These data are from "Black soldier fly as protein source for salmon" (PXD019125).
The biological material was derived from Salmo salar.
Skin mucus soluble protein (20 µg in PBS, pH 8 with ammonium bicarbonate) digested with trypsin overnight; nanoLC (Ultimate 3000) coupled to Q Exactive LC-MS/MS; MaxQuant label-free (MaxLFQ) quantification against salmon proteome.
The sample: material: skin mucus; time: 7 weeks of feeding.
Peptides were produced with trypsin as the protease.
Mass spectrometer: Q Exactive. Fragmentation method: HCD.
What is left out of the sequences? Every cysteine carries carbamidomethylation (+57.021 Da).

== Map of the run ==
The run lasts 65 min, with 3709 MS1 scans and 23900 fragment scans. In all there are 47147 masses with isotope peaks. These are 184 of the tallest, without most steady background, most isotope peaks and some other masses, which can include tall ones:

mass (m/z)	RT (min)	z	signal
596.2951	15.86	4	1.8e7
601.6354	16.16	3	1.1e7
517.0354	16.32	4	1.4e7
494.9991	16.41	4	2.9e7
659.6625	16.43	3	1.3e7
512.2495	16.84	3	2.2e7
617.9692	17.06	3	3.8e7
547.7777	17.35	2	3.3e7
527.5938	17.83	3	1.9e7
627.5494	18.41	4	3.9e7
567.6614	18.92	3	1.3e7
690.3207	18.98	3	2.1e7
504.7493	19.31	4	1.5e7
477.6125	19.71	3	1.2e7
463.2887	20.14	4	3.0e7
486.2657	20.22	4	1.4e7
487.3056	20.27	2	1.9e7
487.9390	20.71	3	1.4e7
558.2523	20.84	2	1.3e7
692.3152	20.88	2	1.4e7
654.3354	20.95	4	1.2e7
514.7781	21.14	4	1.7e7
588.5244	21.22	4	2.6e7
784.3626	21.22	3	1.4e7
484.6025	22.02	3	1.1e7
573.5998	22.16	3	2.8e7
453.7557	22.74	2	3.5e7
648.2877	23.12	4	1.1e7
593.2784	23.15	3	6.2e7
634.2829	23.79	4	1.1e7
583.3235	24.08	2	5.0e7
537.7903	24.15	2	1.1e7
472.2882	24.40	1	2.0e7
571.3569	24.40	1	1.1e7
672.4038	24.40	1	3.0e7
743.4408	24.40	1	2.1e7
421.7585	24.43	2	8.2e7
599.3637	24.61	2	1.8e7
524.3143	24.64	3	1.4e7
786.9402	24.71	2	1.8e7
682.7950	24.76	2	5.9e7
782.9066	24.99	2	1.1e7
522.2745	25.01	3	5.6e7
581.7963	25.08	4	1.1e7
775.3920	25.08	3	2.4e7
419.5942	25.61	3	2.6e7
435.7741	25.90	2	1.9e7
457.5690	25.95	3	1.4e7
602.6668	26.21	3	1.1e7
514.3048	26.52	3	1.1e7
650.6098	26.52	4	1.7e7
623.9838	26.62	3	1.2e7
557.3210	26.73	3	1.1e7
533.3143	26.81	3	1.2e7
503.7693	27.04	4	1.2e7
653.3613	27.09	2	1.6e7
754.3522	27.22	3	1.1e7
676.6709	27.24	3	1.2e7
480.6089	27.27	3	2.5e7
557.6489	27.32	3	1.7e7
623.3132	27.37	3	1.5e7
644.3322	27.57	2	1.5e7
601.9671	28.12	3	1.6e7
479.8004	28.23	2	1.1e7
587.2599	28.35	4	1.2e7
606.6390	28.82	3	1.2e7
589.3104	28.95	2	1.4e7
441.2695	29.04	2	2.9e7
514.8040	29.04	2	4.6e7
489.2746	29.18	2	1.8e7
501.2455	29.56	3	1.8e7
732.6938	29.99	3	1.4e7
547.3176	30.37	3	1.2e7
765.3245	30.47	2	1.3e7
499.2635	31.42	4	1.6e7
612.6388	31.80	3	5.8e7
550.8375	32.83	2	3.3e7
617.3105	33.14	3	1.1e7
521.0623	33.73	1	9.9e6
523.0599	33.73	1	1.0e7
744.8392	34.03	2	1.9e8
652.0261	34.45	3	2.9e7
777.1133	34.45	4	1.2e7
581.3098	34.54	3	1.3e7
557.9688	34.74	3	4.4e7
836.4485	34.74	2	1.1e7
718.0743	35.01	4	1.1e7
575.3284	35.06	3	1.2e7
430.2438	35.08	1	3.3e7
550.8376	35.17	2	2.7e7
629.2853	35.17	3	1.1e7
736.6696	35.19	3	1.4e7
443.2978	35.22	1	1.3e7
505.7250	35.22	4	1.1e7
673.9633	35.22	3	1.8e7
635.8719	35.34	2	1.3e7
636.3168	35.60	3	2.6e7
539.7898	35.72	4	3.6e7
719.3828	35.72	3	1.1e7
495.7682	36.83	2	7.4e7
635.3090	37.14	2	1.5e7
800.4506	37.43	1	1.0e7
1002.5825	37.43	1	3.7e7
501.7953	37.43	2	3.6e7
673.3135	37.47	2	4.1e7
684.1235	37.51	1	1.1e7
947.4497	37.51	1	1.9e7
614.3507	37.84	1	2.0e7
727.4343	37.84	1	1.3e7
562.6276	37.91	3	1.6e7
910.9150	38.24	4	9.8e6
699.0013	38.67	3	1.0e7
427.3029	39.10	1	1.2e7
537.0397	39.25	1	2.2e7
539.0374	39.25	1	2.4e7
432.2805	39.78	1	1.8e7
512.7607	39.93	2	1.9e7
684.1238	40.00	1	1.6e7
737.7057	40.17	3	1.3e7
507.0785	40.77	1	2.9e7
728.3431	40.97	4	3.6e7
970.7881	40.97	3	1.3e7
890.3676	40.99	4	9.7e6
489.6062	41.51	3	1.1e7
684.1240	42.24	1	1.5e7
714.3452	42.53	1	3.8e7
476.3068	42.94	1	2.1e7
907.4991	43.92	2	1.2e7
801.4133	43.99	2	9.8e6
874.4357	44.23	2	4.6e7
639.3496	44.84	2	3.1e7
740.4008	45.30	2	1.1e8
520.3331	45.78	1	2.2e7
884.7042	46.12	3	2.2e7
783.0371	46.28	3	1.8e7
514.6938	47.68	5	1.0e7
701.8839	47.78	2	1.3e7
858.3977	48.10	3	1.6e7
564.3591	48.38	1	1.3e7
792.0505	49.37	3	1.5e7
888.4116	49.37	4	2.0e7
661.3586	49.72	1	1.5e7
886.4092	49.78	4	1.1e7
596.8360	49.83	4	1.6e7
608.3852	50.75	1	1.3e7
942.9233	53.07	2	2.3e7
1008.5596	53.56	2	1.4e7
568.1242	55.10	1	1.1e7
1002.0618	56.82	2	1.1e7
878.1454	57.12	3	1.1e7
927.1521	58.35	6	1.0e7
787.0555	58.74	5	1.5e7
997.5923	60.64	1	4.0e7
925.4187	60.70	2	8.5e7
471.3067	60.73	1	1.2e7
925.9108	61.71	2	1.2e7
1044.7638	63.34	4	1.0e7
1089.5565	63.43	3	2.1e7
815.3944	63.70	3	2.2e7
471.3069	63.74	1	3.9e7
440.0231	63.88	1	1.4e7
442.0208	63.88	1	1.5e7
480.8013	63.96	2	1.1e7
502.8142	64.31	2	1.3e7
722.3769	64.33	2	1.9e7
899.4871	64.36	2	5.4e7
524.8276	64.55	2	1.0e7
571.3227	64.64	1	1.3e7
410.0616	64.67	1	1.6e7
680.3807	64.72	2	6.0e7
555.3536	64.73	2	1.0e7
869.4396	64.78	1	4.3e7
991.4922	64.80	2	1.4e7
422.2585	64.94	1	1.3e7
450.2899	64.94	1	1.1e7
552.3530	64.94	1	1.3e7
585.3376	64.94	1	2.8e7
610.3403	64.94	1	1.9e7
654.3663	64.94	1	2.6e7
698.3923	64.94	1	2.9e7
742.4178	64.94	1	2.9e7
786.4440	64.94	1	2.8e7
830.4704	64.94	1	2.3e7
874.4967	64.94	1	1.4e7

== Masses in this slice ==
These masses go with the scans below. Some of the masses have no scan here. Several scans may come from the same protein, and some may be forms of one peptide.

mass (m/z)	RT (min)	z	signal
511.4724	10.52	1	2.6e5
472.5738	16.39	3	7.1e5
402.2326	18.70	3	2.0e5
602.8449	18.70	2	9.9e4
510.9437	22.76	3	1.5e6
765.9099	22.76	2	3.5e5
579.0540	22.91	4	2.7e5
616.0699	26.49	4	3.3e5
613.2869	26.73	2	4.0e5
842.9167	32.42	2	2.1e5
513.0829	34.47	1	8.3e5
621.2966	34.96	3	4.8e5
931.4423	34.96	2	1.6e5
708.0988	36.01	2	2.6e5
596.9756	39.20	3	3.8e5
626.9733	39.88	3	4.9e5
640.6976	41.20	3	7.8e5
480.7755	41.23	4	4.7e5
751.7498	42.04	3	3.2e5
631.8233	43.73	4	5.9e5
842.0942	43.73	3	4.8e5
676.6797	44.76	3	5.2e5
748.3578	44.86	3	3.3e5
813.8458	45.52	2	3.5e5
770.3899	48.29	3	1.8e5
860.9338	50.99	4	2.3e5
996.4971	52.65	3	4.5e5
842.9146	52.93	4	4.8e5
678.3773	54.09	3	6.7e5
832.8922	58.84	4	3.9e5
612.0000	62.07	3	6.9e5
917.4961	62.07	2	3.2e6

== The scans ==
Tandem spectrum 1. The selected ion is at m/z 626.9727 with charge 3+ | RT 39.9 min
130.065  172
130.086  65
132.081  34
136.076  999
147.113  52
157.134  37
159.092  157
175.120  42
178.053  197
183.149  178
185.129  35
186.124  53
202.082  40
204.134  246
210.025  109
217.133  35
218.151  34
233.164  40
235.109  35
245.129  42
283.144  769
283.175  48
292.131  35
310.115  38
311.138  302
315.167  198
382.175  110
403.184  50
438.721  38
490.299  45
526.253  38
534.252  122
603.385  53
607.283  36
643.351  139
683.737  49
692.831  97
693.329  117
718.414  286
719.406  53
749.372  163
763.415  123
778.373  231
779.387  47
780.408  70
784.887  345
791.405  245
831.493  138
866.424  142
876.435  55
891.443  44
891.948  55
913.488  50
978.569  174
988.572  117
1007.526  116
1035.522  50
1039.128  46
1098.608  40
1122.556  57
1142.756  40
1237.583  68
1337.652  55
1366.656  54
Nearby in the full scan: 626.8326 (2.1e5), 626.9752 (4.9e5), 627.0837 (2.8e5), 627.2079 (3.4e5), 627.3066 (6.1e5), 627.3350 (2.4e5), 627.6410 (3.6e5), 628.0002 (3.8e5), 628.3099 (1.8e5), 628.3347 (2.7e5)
Likeliest peptide: FYALSSRFEPFSNEGK - very high, 99%
Protein: Calreticulin (LOC106613685, A0A1S3T539)
Identified fragments:
- immonium Y, 136.076
- a_2, 283.144
- y_14(2+), 784.887
- b_2, 311.138
- y_2, 204.134
- y_7, 778.373
- y_3-H2O, 315.167
- y_13(2+), 749.372
- y_15(2+), 866.424
- y_5, 534.252
- y_12(2+) iso1, 693.329
- b_3, 382.175
- y_12(2+), 692.831
- y_1-NH3, 130.086
- y_2-H2O, 186.124
- y_1, 147.113
- int PF, 245.129
- int SN, 202.082
- int AL-CO, 157.134
- int AL, 185.129
- int YA, 235.109
- int PF-CO, 217.133

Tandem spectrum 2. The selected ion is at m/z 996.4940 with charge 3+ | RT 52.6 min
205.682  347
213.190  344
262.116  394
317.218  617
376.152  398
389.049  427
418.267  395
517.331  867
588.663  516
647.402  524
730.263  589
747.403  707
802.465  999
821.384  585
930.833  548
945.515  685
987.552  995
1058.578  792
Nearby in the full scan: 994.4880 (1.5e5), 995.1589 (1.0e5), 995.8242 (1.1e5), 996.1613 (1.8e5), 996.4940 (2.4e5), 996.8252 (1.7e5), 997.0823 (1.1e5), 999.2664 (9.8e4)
Likeliest peptide: TGLKAFEPTFFNVDCAEAGQGDISIGIK via the M+2 peak - high, 85%
Protein: Filamin-A isoform X1 (LOC100380643, A0A1S3LGS3)
Identified fragments:
- y_8, 802.465
- y_10, 987.552
- y_5, 517.331
- y_11, 1058.578
- b_7, 747.403
- b_9, 945.515
- y_3, 317.218
- int FN, 262.116

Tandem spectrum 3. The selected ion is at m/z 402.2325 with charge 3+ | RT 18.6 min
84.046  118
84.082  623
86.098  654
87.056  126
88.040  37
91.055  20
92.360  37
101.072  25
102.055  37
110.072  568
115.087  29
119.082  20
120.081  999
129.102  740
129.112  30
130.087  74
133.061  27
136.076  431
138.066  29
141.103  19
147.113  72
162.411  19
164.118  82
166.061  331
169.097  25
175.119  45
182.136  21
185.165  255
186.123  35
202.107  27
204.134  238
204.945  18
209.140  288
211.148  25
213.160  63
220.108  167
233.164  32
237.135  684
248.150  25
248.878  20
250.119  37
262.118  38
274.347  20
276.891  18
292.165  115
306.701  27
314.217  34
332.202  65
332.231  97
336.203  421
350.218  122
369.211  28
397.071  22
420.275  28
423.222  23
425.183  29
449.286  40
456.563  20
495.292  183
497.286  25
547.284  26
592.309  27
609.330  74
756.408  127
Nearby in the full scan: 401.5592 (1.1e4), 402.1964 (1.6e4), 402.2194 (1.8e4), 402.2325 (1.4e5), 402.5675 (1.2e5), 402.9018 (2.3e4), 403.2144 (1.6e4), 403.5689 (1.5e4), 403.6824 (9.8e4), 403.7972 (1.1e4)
Likeliest peptide: VHVIFNYKGK - very high, 99%
Protein: Calreticulin (LOC106613685, A0A1S3T539)
Identified fragments:
- immonium F, 120.081
- y_1-H2O, 129.102
- b_2, 237.135
- immonium L/I, 86.098
- immonium K-NH3, 84.082
- immonium H, 110.072
- immonium Y, 136.076
- b_3, 336.203
- a_2, 209.140
- int VI-CO, 185.165
- y_2, 204.134
- y_4, 495.292
- y_6, 756.408
- immonium N, 87.056
- int HVI, 350.218
- int YK, 292.165
- y_3, 332.231
- y_5, 609.330
- y_1-NH3, 130.087
- y_1, 147.113
- int VI, 213.160
- b_4, 449.286
- int FN, 262.118
- y_2-H2O, 186.123
- y_3-H2O, 314.217
- int FNY, 425.183
- y_9(3+), 369.211
- y_5-NH3, 592.309
- y_4(2+), 248.150
- int HVIF, 497.286

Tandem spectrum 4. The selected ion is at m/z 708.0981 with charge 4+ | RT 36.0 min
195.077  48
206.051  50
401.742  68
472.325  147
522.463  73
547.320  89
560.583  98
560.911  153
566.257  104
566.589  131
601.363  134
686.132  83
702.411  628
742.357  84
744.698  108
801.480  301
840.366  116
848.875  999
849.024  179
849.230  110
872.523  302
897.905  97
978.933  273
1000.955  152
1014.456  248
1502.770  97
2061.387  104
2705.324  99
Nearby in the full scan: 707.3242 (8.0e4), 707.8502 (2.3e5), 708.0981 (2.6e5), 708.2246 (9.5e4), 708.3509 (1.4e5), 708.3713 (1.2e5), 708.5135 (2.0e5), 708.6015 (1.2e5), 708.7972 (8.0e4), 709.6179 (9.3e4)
Likeliest peptide: KGYFEDRRPSANCDPYAVTEALIR via the M+1 peak - high, 90%
Protein: Glutamine synthetase (LOC106569199, A0A1S3LY04)
Identified fragments:
- b_14(2+), 848.875
- y_6, 702.411
- y_8, 872.523
- y_7, 801.480
- b_16(2+), 978.933
- b_17(2+), 1014.456
- y_4, 472.325
- y_5, 601.363
- b_14(3+) iso1, 566.589
- b_14-NH3(2+), 840.366
- b_14(3+), 566.257

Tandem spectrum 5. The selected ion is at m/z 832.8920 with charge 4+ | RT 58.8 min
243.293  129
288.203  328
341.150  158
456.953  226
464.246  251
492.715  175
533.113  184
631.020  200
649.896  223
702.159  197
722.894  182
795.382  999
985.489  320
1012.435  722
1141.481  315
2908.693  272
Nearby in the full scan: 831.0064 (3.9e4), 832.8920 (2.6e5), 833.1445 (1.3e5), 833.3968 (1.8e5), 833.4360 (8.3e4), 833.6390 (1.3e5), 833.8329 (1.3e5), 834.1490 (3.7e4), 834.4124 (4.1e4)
Likeliest peptide: VRGEVYKVDDTMLSFLDAFEGCPTMYQR via the M+1 peak - low, 60%
Protein: Gamma-glutamylaminecyclotransferase (TINA1, B5XEV0), if the peptide is right
Identified fragments:
- y_6, 795.382
- y_8, 1012.435
- y_9, 1141.481
- y_5-NH3(2+), 341.150

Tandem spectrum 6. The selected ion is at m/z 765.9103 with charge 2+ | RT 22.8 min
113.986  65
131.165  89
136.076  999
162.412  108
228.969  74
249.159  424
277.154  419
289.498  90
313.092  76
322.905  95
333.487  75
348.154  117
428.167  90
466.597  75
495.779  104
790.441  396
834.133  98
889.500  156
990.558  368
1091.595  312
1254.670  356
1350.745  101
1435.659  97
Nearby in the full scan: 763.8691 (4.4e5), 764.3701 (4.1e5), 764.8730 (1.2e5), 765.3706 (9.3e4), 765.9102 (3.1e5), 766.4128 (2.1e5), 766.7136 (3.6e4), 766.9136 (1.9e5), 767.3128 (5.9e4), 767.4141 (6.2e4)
Likeliest peptide: LYYTTVTASREVK - high, 90%
Protein: SH3 domain-binding glutamic acid-rich-like protein 3 (SH3L3, B5X4J6)
Identified fragments:
- immonium Y, 136.076
- a_2, 249.159
- b_2, 277.154
- y_7, 790.441
- y_9, 990.558
- y_11, 1254.670
- y_10, 1091.595
- y_8, 889.500
- y_9(2+), 495.779

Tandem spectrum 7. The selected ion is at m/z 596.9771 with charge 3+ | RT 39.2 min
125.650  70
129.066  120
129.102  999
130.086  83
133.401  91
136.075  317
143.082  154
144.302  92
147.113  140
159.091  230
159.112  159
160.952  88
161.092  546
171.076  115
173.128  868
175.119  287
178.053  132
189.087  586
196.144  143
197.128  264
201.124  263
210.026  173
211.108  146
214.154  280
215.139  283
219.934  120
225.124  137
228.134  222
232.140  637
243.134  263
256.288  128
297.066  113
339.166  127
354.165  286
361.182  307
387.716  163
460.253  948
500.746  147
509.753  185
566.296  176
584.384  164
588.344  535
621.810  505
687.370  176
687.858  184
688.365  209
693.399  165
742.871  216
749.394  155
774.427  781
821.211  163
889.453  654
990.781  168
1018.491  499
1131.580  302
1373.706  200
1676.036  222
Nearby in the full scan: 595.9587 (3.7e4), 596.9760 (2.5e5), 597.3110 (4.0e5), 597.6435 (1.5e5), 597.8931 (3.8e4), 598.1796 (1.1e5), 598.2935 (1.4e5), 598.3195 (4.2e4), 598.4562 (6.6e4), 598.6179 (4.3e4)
Likeliest peptide: TSVQIELEDWKVEGR - very high, 99%
Protein: Gamma-glutamylaminecyclotransferase (TINA1, B5XEV0)
Identified fragments:
- y_4, 460.253
- y_6, 774.427
- y_7, 889.453
- y_2, 232.140
- b_2, 189.087
- a_2, 161.092
- y_5, 588.344
- y_10-H2O(2+), 621.810
- y_8, 1018.491
- y_3, 361.182
- y_9, 1131.580
- y_1, 175.119
- int IE-CO, 215.139
- int IE, 243.134
- immonium W, 159.091
- int VQ, 228.134
- y_12-NH3(2+), 742.871
- y_11, 1373.706
- y_8(2+), 509.753
- y_9(2+), 566.296
- y_6(2+), 387.716
- y_8-H2O(2+), 500.746
- int IE-H2O, 225.124
- b_2-H2O, 171.076

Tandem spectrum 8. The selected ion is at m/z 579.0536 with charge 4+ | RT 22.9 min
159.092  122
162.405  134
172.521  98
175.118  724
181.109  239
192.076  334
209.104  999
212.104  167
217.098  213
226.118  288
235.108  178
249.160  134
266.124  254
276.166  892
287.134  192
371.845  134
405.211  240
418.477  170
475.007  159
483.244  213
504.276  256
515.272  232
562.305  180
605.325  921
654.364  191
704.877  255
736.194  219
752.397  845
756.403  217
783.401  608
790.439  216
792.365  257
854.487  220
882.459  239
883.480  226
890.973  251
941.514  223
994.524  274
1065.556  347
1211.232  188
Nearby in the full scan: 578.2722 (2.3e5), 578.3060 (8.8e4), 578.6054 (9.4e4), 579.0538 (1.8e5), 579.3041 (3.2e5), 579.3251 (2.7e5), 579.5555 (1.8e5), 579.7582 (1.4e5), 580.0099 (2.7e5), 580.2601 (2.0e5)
Likeliest peptide: AHGPGLDSGITNKANKFTVETR - very high, 99%
Protein: Filamin-A isoform X1 (LOC100380643, A0A1S3LGS3)
Identified fragments:
- b_2, 209.104
- y_5, 605.325
- y_2, 276.166
- y_6, 752.397
- y_1, 175.118
- y_9, 1065.556
- y_8, 994.524
- b_9, 792.365
- y_4, 504.276
- y_12(2+), 704.877
- b_3, 266.124
- y_16(2+), 890.973
- y_3, 405.211
- a_2, 181.109
- y_16-NH3(2+), 882.459
- b_6-H2O, 515.272
- y_11(2+), 654.364
- int GPG, 212.104

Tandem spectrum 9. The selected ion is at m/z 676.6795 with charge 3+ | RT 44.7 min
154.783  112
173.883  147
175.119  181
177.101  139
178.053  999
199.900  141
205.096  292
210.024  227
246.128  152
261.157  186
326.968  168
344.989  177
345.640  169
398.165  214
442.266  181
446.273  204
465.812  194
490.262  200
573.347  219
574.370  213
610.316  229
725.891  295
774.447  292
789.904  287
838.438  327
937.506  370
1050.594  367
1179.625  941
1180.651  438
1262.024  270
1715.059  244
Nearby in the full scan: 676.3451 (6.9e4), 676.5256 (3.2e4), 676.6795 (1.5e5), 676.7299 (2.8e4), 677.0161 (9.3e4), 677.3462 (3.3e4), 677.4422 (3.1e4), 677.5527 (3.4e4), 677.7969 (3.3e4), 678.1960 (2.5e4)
Likeliest peptide: FGFPEGNVELYAEKVATR via the M+1 peak - very high, 99%
Protein: DNA-(apurinic or apyrimidinic site) lyase (LOC106580973, B5DGY4)
Identified fragments:
- y_10, 1179.625
- y_8, 937.506
- y_9, 1050.594
- y_15(2+), 838.438
- y_7, 774.447
- b_2, 205.096
- y_14(2+), 789.904
- int PEGN, 398.165
- y_5, 574.370
- y_4, 446.273
- y_1, 175.119
- a_2, 177.101

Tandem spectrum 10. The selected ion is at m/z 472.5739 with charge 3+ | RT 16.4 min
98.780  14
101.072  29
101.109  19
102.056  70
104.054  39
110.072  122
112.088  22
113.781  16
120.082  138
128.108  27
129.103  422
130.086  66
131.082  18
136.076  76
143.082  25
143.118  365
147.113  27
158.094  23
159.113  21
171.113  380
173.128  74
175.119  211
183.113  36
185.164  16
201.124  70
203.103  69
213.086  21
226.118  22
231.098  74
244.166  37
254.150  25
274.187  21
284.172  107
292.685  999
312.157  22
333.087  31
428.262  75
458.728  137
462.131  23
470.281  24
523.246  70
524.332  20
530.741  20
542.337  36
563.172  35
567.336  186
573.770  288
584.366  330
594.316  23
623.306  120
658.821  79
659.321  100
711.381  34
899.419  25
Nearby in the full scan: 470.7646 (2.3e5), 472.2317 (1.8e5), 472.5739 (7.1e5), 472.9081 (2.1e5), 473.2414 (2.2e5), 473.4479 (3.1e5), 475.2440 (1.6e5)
Likeliest peptide: VAVTEGCDPGRVR - very high, 99%
Protein: Filamin-A isoform X1 (LOC100380643, A0A1S3LGS3)
Identified fragments:
- y_5(2+), 292.685
- b_2, 171.113
- a_2, 143.118
- y_5, 584.366
- y_10(2+), 573.770
- y_1, 175.119
- y_5-NH3, 567.336
- y_8(2+), 458.728
- y_11(2+), 623.306
- y_5-NH3(2+), 284.172
- y_12(2+) iso1, 659.321
- y_12(2+), 658.821
- int VT-CO, 173.128
- int TE, 231.098
- immonium E, 102.056
- y_9(2+), 523.246
- int VT, 201.124
- int TE-CO, 203.103
- int VT-H2O, 183.113
- int GCD, 333.087
- y_8-NH3, 899.419
- y_4-NH3, 470.281
- y_1-NH3, 158.094
- int EGCD, 462.131
- immonium R-NH3, 112.088
- int DP, 213.086
- y_2, 274.187

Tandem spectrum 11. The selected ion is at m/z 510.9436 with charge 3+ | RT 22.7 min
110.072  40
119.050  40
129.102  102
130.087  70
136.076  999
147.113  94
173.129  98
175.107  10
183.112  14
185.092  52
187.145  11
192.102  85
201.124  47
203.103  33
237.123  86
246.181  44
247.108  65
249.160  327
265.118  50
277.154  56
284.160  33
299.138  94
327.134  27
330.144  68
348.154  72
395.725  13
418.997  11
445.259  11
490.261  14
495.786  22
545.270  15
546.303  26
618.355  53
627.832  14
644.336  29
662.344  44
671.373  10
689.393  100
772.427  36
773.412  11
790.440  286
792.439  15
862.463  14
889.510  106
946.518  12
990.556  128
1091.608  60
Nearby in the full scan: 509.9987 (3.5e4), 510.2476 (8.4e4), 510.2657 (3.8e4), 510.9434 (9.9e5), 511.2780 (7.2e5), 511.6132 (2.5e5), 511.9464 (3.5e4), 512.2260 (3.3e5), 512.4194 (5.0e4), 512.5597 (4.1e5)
Same neutral mass as scan 6, in a different charge state and at about the same time. The peaks in common include that scan's b_2, y_7, y_8, y_9, y_9(2+) and y_10.
Likeliest peptide: LYYTTVTASREVK - very high, 99%
Protein: SH3 domain-binding glutamic acid-rich-like protein 3 (SH3L3, B5X4J6)
Identified fragments:
- immonium Y, 136.076
- a_2, 249.160
- y_7, 790.440
- y_9, 990.556
- y_8, 889.510
- y_1-H2O, 129.102
- y_6, 689.393
- int TV-CO, 173.129
- int YY-CO, 299.138
- y_1, 147.113
- int YT-CO, 237.123
- y_1-NH3, 130.087
- int YT-H2O, 247.108
- y_10, 1091.608
- b_2, 277.154
- y_5, 618.355
- int TT-H2O, 185.092
- int YT, 265.118
- int TV, 201.124
- y_2, 246.181
- y_7-H2O, 772.427
- int TT, 203.103
- int YY, 327.134
- y_10(2+), 546.303
- y_9(2+), 495.786
- int TV-H2O, 183.112
- y_11(2+), 627.832
- y_7(2+), 395.725
- y_8(2+), 445.259
- y_7-NH3, 773.412
- y_6-H2O, 671.373
- int TT-CO, 175.107

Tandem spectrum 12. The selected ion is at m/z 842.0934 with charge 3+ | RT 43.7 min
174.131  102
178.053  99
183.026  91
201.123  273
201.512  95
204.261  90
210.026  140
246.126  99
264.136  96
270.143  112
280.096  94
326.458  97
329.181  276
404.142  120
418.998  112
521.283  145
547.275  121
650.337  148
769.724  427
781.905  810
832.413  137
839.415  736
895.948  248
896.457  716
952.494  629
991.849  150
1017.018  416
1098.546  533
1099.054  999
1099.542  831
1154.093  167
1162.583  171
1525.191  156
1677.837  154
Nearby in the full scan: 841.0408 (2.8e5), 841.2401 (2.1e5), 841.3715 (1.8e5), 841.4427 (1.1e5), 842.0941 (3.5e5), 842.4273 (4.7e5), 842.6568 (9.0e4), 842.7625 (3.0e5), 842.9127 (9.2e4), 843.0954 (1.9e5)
Likeliest peptide: SIQYELIDISVGGEVRDEMRSK - high, 90%
Protein: SH3 domain-binding glutamic acid-rich-like protein 3 (SH3L3, B5X4J6)
Identified fragments:
- y_19(2+) iso1, 1099.054
- y_14(2+), 781.905
- y_15(2+), 839.415
- y_17(2+), 952.494
- y_19(2+), 1098.546
- y_18(2+), 1017.018
- b_3, 329.181
- b_2, 201.123
- y_16(2+), 895.948
- b_10, 1162.583
- y_15, 1677.837
- y_5, 650.337
- y_4, 521.283

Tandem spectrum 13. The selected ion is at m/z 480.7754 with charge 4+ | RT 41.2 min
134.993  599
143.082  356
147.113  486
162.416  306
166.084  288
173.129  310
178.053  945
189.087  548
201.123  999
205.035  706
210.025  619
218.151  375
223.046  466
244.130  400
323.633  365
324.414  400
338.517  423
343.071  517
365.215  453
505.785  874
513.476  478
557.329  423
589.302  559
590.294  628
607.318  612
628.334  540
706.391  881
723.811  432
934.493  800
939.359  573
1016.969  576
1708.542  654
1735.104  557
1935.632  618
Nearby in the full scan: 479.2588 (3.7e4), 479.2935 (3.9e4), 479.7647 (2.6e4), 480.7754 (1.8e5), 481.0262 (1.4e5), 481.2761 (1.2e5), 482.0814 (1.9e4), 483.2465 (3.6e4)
Likeliest peptide: ISTDKTLVKDIVQNFAK - high, 90%
Protein: Coactosin-like protein (cotl1, A0A1S3MNM7)
Identified fragments:
- b_2, 201.123
- y_6, 706.391
- y_8, 934.493
- y_5-NH3, 590.294
- y_5, 607.318
- b_6-H2O, 628.334
- y_1, 147.113
- y_3, 365.215
- y_2, 218.151
- a_2, 173.129

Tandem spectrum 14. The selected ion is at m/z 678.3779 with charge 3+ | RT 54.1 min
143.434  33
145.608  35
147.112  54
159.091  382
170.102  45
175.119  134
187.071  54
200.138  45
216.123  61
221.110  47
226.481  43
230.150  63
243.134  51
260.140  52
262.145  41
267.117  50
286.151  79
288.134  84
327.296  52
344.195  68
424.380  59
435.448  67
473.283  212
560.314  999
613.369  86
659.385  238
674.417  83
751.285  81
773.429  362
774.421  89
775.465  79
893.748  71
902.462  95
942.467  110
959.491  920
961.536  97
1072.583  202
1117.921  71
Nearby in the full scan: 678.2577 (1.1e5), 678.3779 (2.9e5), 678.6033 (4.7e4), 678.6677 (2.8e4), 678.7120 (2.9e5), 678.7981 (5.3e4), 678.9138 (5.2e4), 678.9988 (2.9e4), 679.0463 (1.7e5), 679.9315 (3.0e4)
Likeliest peptide: AKFTLITWIGENVSGLQR - very high, 99%
Protein: Coactosin-like protein (cotl1, A0A1S3MNM7)
Identified fragments:
- y_5, 560.314
- y_9, 959.491
- immonium W, 159.091
- y_7, 773.429
- y_6, 659.385
- y_4, 473.283
- y_10, 1072.583
- y_1, 175.119
- y_9-NH3, 942.467
- b_8, 961.536
- y_8, 902.462
- int TW, 288.134
- b_6, 674.417
- y_2-NH3, 286.151
- b_7, 775.465
- int GE, 187.071
- int TW-CO, 260.140
- b_2, 200.138

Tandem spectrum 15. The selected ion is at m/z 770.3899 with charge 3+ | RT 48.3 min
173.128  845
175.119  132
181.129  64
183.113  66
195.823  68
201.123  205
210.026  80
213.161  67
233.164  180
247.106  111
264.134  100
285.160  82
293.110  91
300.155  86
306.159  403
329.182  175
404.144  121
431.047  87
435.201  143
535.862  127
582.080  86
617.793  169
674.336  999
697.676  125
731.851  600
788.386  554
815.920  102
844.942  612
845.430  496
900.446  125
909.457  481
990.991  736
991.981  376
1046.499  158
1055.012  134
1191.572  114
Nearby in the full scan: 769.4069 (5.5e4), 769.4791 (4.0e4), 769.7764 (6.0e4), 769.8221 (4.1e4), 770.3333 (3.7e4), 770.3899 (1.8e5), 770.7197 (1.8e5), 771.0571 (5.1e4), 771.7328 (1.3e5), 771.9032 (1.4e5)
Relative to scan 12, this peptide measures about 215.11 Da lighter. Shared peaks include that scan's b_2 and b_3. Moved by the same mass, divided by the ion's charge: scan 12's y_14(2+) to 674.336 (y_12(2+) here), y_15(2+) to 731.851 (y_13(2+) here), y_16(2+) to 788.386 (y_14(2+) here), y_17(2+) to 844.942 (y_15(2+) here), y_18(2+) to 909.457 (y_16(2+) here).
Likeliest peptide: SIQYELIDISVGGEVRDEMR - very high, 99%
Protein: SH3 domain-binding glutamic acid-rich-like protein 3 (SH3L3, B5X4J6)
Identified fragments:
- y_12(2+), 674.336
- a_2, 173.128
- y_17(2+), 990.991
- y_15(2+), 844.942
- y_13(2+), 731.851
- y_14(2+), 788.386
- y_16(2+), 909.457
- y_2, 306.159
- b_2, 201.123
- b_3, 329.182
- y_11(2+), 617.793
- y_18-NH3(2+), 1046.499
- y_3, 435.201
- y_18(2+), 1055.012
- y_1, 175.119
- y_16-H2O(2+), 900.446
- b_2-H2O, 183.113

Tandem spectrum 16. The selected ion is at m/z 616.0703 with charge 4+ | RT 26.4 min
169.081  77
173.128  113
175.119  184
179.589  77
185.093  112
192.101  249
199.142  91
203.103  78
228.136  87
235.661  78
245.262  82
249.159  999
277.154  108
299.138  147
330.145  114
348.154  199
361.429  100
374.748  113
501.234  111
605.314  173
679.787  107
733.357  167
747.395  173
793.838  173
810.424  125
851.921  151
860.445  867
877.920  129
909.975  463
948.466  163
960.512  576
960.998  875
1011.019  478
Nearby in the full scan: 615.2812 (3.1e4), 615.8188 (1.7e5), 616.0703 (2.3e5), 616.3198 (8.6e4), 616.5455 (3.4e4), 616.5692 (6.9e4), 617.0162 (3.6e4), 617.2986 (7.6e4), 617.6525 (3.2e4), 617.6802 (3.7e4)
Likeliest peptide: LYYTTVTASREVKSQQAEVMR via the M+1 peak - high, 90%
Protein: SH3 domain-binding glutamic acid-rich-like protein 3 (SH3L3, B5X4J6)
Identified fragments:
- a_2, 249.159
- y_15(2+), 860.445
- y_17(2+), 960.512
- y_18(2+), 1011.019
- y_16(2+), 909.975
- y_1, 175.119
- y_5, 605.314
- y_6, 733.357
- y_8, 948.466
- y_15-NH3(2+), 851.921
- int TT-H2O, 185.093
- b_2, 277.154
- int TT, 203.103

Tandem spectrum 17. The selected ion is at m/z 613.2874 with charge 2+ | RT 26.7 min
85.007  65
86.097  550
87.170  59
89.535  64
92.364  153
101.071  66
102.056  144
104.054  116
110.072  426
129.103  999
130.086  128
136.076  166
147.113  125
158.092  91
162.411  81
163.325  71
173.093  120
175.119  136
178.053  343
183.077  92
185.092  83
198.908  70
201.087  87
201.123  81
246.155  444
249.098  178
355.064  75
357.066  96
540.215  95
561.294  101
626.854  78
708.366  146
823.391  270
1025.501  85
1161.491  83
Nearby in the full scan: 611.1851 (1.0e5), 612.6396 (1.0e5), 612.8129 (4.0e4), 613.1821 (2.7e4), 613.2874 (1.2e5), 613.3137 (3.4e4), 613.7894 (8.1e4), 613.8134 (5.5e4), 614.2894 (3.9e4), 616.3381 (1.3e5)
Likeliest peptide: EATTDFTVDAR - very high, 99%
Protein: Filamin-A isoform X1 (LOC100380643, A0A1S3LGS3)
Identified fragments:
- y_2, 246.155
- y_7, 823.391
- y_6, 708.366
- a_1, 102.056
- y_1, 175.119
- a_2, 173.093
- y_5, 561.294
- b_2-H2O, 183.077
- y_1-NH3, 158.092
- b_2, 201.087
- y_9, 1025.501

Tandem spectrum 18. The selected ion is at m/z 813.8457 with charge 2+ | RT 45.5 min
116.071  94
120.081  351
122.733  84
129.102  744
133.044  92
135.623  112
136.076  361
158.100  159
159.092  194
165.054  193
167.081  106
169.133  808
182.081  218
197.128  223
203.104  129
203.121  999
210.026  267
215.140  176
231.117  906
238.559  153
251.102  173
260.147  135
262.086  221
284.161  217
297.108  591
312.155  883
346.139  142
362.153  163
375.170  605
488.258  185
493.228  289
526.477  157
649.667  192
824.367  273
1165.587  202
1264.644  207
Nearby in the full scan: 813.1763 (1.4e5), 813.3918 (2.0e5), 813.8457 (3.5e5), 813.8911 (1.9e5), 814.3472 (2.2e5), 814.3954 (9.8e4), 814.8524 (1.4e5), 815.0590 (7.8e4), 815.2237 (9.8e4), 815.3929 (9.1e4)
Likeliest peptide: TCLLSEEGDEPVDY - high, 90%
Protein: Glutamine synthetase (LOC106569199, A0A1S3LY04)
Identified fragments:
- int PVD, 312.155
- b_3, 375.170
- y_2, 297.108
- immonium Y, 136.076
- y_4, 493.228
- b_2, 262.086
- y_1, 182.081
- b_4, 488.258
- immonium C(cam), 133.044

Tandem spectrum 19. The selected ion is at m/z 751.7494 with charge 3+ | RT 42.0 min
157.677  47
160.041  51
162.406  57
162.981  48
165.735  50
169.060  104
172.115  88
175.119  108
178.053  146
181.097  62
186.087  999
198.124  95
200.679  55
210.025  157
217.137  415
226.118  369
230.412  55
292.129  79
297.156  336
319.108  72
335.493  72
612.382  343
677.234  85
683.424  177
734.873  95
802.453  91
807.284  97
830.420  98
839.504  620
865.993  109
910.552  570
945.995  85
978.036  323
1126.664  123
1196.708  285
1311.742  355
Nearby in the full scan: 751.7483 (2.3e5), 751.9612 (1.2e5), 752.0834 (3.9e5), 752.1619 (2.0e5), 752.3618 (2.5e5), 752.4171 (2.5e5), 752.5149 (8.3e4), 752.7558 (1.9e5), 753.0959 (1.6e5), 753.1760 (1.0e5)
Likeliest peptide: ANIPQAFTVDASKAGVAPLQVR - high, 90%
Protein: Filamin-A isoform X1 (LOC100380643, A0A1S3LGS3)
Identified fragments:
- b_2, 186.087
- y_8, 839.504
- y_9, 910.552
- int PQ, 226.118
- y_13, 1311.742
- y_5, 612.382
- int PQA, 297.156
- y_19(2+), 978.036
- y_12, 1196.708
- y_6, 683.424
- y_1, 175.119
- b_2-NH3, 169.060
- int PQ-CO, 198.124

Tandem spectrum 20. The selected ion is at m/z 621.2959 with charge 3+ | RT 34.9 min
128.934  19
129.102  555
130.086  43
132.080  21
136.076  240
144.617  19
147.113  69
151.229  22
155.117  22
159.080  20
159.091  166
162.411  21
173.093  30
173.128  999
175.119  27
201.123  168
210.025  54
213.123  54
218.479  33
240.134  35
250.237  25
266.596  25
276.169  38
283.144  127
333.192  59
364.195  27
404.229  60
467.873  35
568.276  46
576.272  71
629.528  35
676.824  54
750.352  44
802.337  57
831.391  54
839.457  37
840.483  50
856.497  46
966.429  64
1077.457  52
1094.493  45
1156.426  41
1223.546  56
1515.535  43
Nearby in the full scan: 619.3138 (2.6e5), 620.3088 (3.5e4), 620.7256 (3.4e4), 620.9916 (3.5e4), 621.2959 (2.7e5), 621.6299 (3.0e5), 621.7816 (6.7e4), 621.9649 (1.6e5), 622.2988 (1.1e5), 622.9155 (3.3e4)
Likeliest peptide: TVYFKEQFQDGDAWK - very high, 99%
Protein: Calreticulin (LOC106613685, A0A1S3T539)
Identified fragments:
- a_2, 173.128
- y_1-H2O, 129.102
- immonium Y, 136.076
- b_2, 201.123
- immonium W, 159.091
- y_5, 576.272
- y_1, 147.113
- y_8, 966.429
- y_3, 404.229
- y_2, 333.192
- y_7-NH3, 802.337
- y_10, 1223.546
- y_13(2+), 831.391
- y_9-NH3, 1077.457
- int YFKE, 568.276
- y_9, 1094.493
- y_1-NH3, 130.086
- int FK, 276.169

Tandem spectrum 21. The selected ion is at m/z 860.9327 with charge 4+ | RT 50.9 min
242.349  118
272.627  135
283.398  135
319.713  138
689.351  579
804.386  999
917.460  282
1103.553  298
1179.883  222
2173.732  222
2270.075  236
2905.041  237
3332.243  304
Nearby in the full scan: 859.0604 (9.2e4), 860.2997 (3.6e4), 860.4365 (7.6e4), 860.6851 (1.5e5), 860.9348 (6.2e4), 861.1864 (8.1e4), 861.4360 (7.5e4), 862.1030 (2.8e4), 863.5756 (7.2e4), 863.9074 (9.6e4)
Likeliest peptide: TVKQQYMDLPQGDKVQAMYIWIDGTGEGLR - low, 55%
Identified fragments:
- y_8, 804.386
- y_7, 689.351
- y_10, 1103.553
- y_9, 917.460

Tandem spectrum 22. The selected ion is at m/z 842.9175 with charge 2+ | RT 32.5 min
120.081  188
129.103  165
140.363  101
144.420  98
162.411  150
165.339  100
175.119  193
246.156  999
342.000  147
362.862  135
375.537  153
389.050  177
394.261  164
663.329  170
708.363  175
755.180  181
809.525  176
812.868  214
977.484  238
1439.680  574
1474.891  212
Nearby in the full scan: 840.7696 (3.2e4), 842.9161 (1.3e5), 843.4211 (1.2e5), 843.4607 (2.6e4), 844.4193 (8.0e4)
Relative to scan 17, the neutral mass is about 459.26 Da heavier. The peaks in common include scan 17's y_1, y_2 and y_6.
Likeliest peptide: GVFREATTDFTVDAR - low, 60%
Protein: Filamin-A isoform X1 (LOC100380643, A0A1S3LGS3), if the peptide is right
Identified fragments:
- y_2, 246.156
- b_13, 1439.680
- y_1, 175.119
- immonium F, 120.081
- y_6, 708.363
- a_2, 129.103

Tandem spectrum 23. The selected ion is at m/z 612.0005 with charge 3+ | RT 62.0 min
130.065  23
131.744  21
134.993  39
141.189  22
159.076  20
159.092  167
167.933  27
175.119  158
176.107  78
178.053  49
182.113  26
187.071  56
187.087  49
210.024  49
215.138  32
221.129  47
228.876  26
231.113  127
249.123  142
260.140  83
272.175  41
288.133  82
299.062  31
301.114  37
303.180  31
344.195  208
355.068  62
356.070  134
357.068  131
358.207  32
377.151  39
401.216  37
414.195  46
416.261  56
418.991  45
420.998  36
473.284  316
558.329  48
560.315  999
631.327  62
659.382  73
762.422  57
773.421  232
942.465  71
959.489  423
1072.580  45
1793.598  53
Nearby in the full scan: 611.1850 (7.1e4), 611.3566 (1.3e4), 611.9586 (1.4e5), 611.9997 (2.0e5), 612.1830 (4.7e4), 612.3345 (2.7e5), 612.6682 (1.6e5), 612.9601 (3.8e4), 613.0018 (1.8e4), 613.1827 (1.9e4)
Compared with scan 14, the neutral mass is about 199.13 Da lighter. Shared peaks include scan 14's y_1, y_4, y_5, y_6, y_7, y_9 and y_10. Moved by the same mass: scan 14's b_8 to 762.422 (b_6 here).
Likeliest peptide: FTLITWIGENVSGLQR - very high, 99%
Protein: Coactosin-like protein (cotl1, A0A1S3MNM7)
Identified fragments:
- y_5, 560.315
- y_9, 959.489
- y_4, 473.284
- y_7, 773.421
- b_3-H2O, 344.195
- immonium W, 159.092
- y_1, 175.119
- b_2, 249.123
- b_2-H2O, 231.113
- int TW-CO, 260.140
- int TW, 288.133
- y_6, 659.382
- y_9-NH3, 942.465
- b_6, 762.422
- int GE, 187.071
- y_3, 416.261
- b_5-H2O, 558.329
- a_2, 221.129
- int IGEN, 414.195
- y_10, 1072.580
- int GEN, 301.114
- int ITW, 401.216
- int TL, 215.138
- y_2, 303.180
- int GE-CO, 159.076

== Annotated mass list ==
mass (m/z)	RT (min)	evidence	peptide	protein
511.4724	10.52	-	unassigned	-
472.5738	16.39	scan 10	VAVTEGCDPGRVR	Filamin-A isoform X1 (A0A1S3LGS3)
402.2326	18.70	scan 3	VHVIFNYKGK	Calreticulin (A0A1S3T539)
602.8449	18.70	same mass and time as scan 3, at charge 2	VHVIFNYKGK	Calreticulin (A0A1S3T539)
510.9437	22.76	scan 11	LYYTTVTASREVK	SH3L3
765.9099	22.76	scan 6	LYYTTVTASREVK	SH3L3
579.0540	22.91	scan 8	AHGPGLDSGITNKANKFTVETR	Filamin-A isoform X1 (A0A1S3LGS3)
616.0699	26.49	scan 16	LYYTTVTASREVKSQQAEVMR via the M+1 peak	SH3L3
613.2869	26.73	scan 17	EATTDFTVDAR	Filamin-A isoform X1 (A0A1S3LGS3)
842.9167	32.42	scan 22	GVFREATTDFTVDAR (uncertain)	Filamin-A isoform X1 (A0A1S3LGS3), if the peptide is right
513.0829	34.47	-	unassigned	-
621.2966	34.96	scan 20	TVYFKEQFQDGDAWK	Calreticulin (A0A1S3T539)
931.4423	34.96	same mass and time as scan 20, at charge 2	TVYFKEQFQDGDAWK	Calreticulin (A0A1S3T539)
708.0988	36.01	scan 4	KGYFEDRRPSANCDPYAVTEALIR via the M+1 peak	Glutamine synthetase (A0A1S3LY04)
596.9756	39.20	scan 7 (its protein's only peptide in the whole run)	TSVQIELEDWKVEGR	TINA1 (rests on one peptide)
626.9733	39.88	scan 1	FYALSSRFEPFSNEGK	Calreticulin (A0A1S3T539)
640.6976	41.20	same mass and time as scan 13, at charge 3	ISTDKTLVKDIVQNFAK	cotl1
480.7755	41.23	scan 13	ISTDKTLVKDIVQNFAK	cotl1
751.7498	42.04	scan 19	ANIPQAFTVDASKAGVAPLQVR	Filamin-A isoform X1 (A0A1S3LGS3)
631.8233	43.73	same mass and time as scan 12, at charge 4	SIQYELIDISVGGEVRDEMRSK	SH3L3
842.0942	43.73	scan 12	SIQYELIDISVGGEVRDEMRSK	SH3L3
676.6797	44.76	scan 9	FGFPEGNVELYAEKVATR via the M+1 peak	DNA-(apurinic or apyrimidinic site) lyase (B5DGY4)
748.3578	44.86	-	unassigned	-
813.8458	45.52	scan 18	TCLLSEEGDEPVDY	Glutamine synthetase (A0A1S3LY04)
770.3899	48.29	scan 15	SIQYELIDISVGGEVRDEMR	SH3L3
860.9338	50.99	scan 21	TVKQQYMDLPQGDKVQAMYIWIDGTGEGLR (uncertain)	-
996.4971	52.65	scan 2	TGLKAFEPTFFNVDCAEAGQGDISIGIK via the M+2 peak	Filamin-A isoform X1 (A0A1S3LGS3)
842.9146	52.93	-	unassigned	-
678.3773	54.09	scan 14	AKFTLITWIGENVSGLQR	cotl1
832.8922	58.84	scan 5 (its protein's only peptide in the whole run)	VRGEVYKVDDTMLSFLDAFEGCPTMYQR via the M+1 peak (uncertain)	TINA1, if the peptide is right (rests on one peptide)
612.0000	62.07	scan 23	FTLITWIGENVSGLQR	cotl1
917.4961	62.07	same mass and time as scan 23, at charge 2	FTLITWIGENVSGLQR	cotl1

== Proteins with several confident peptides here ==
- Scans 1, 3 and 20: 3 peptides of Calreticulin (LOC106613685, A0A1S3T539). These scans cover residues 52-66, 106-121 and 176-185 of its 447 residues.
- Scans 2, 8, 10, 17 and 19: 5 peptides of Filamin-A isoform X1 (LOC100380643, A0A1S3LGS3). These scans cover residues 784-811, 1182-1192, 1256-1290 and 1373-1394 of its 2573 residues. Scan 22 may belong here too.
- Scans 4 and 18: 2 peptides of Glutamine synthetase (LOC106569199, A0A1S3LY04). These scans cover residues 334-371 of its 371 residues.
- Scans 6, 11, 12, 15 and 16: 4 peptides of SH3 domain-binding glutamic acid-rich-like protein 3 (SH3L3, B5X4J6). These scans cover residues 5-25 and 31-52 of its 92 residues.
- Scans 13, 14 and 23: 3 peptides of Coactosin-like protein (cotl1, A0A1S3MNM7). These scans cover residues 74-91 and 94-110 of its 142 residues.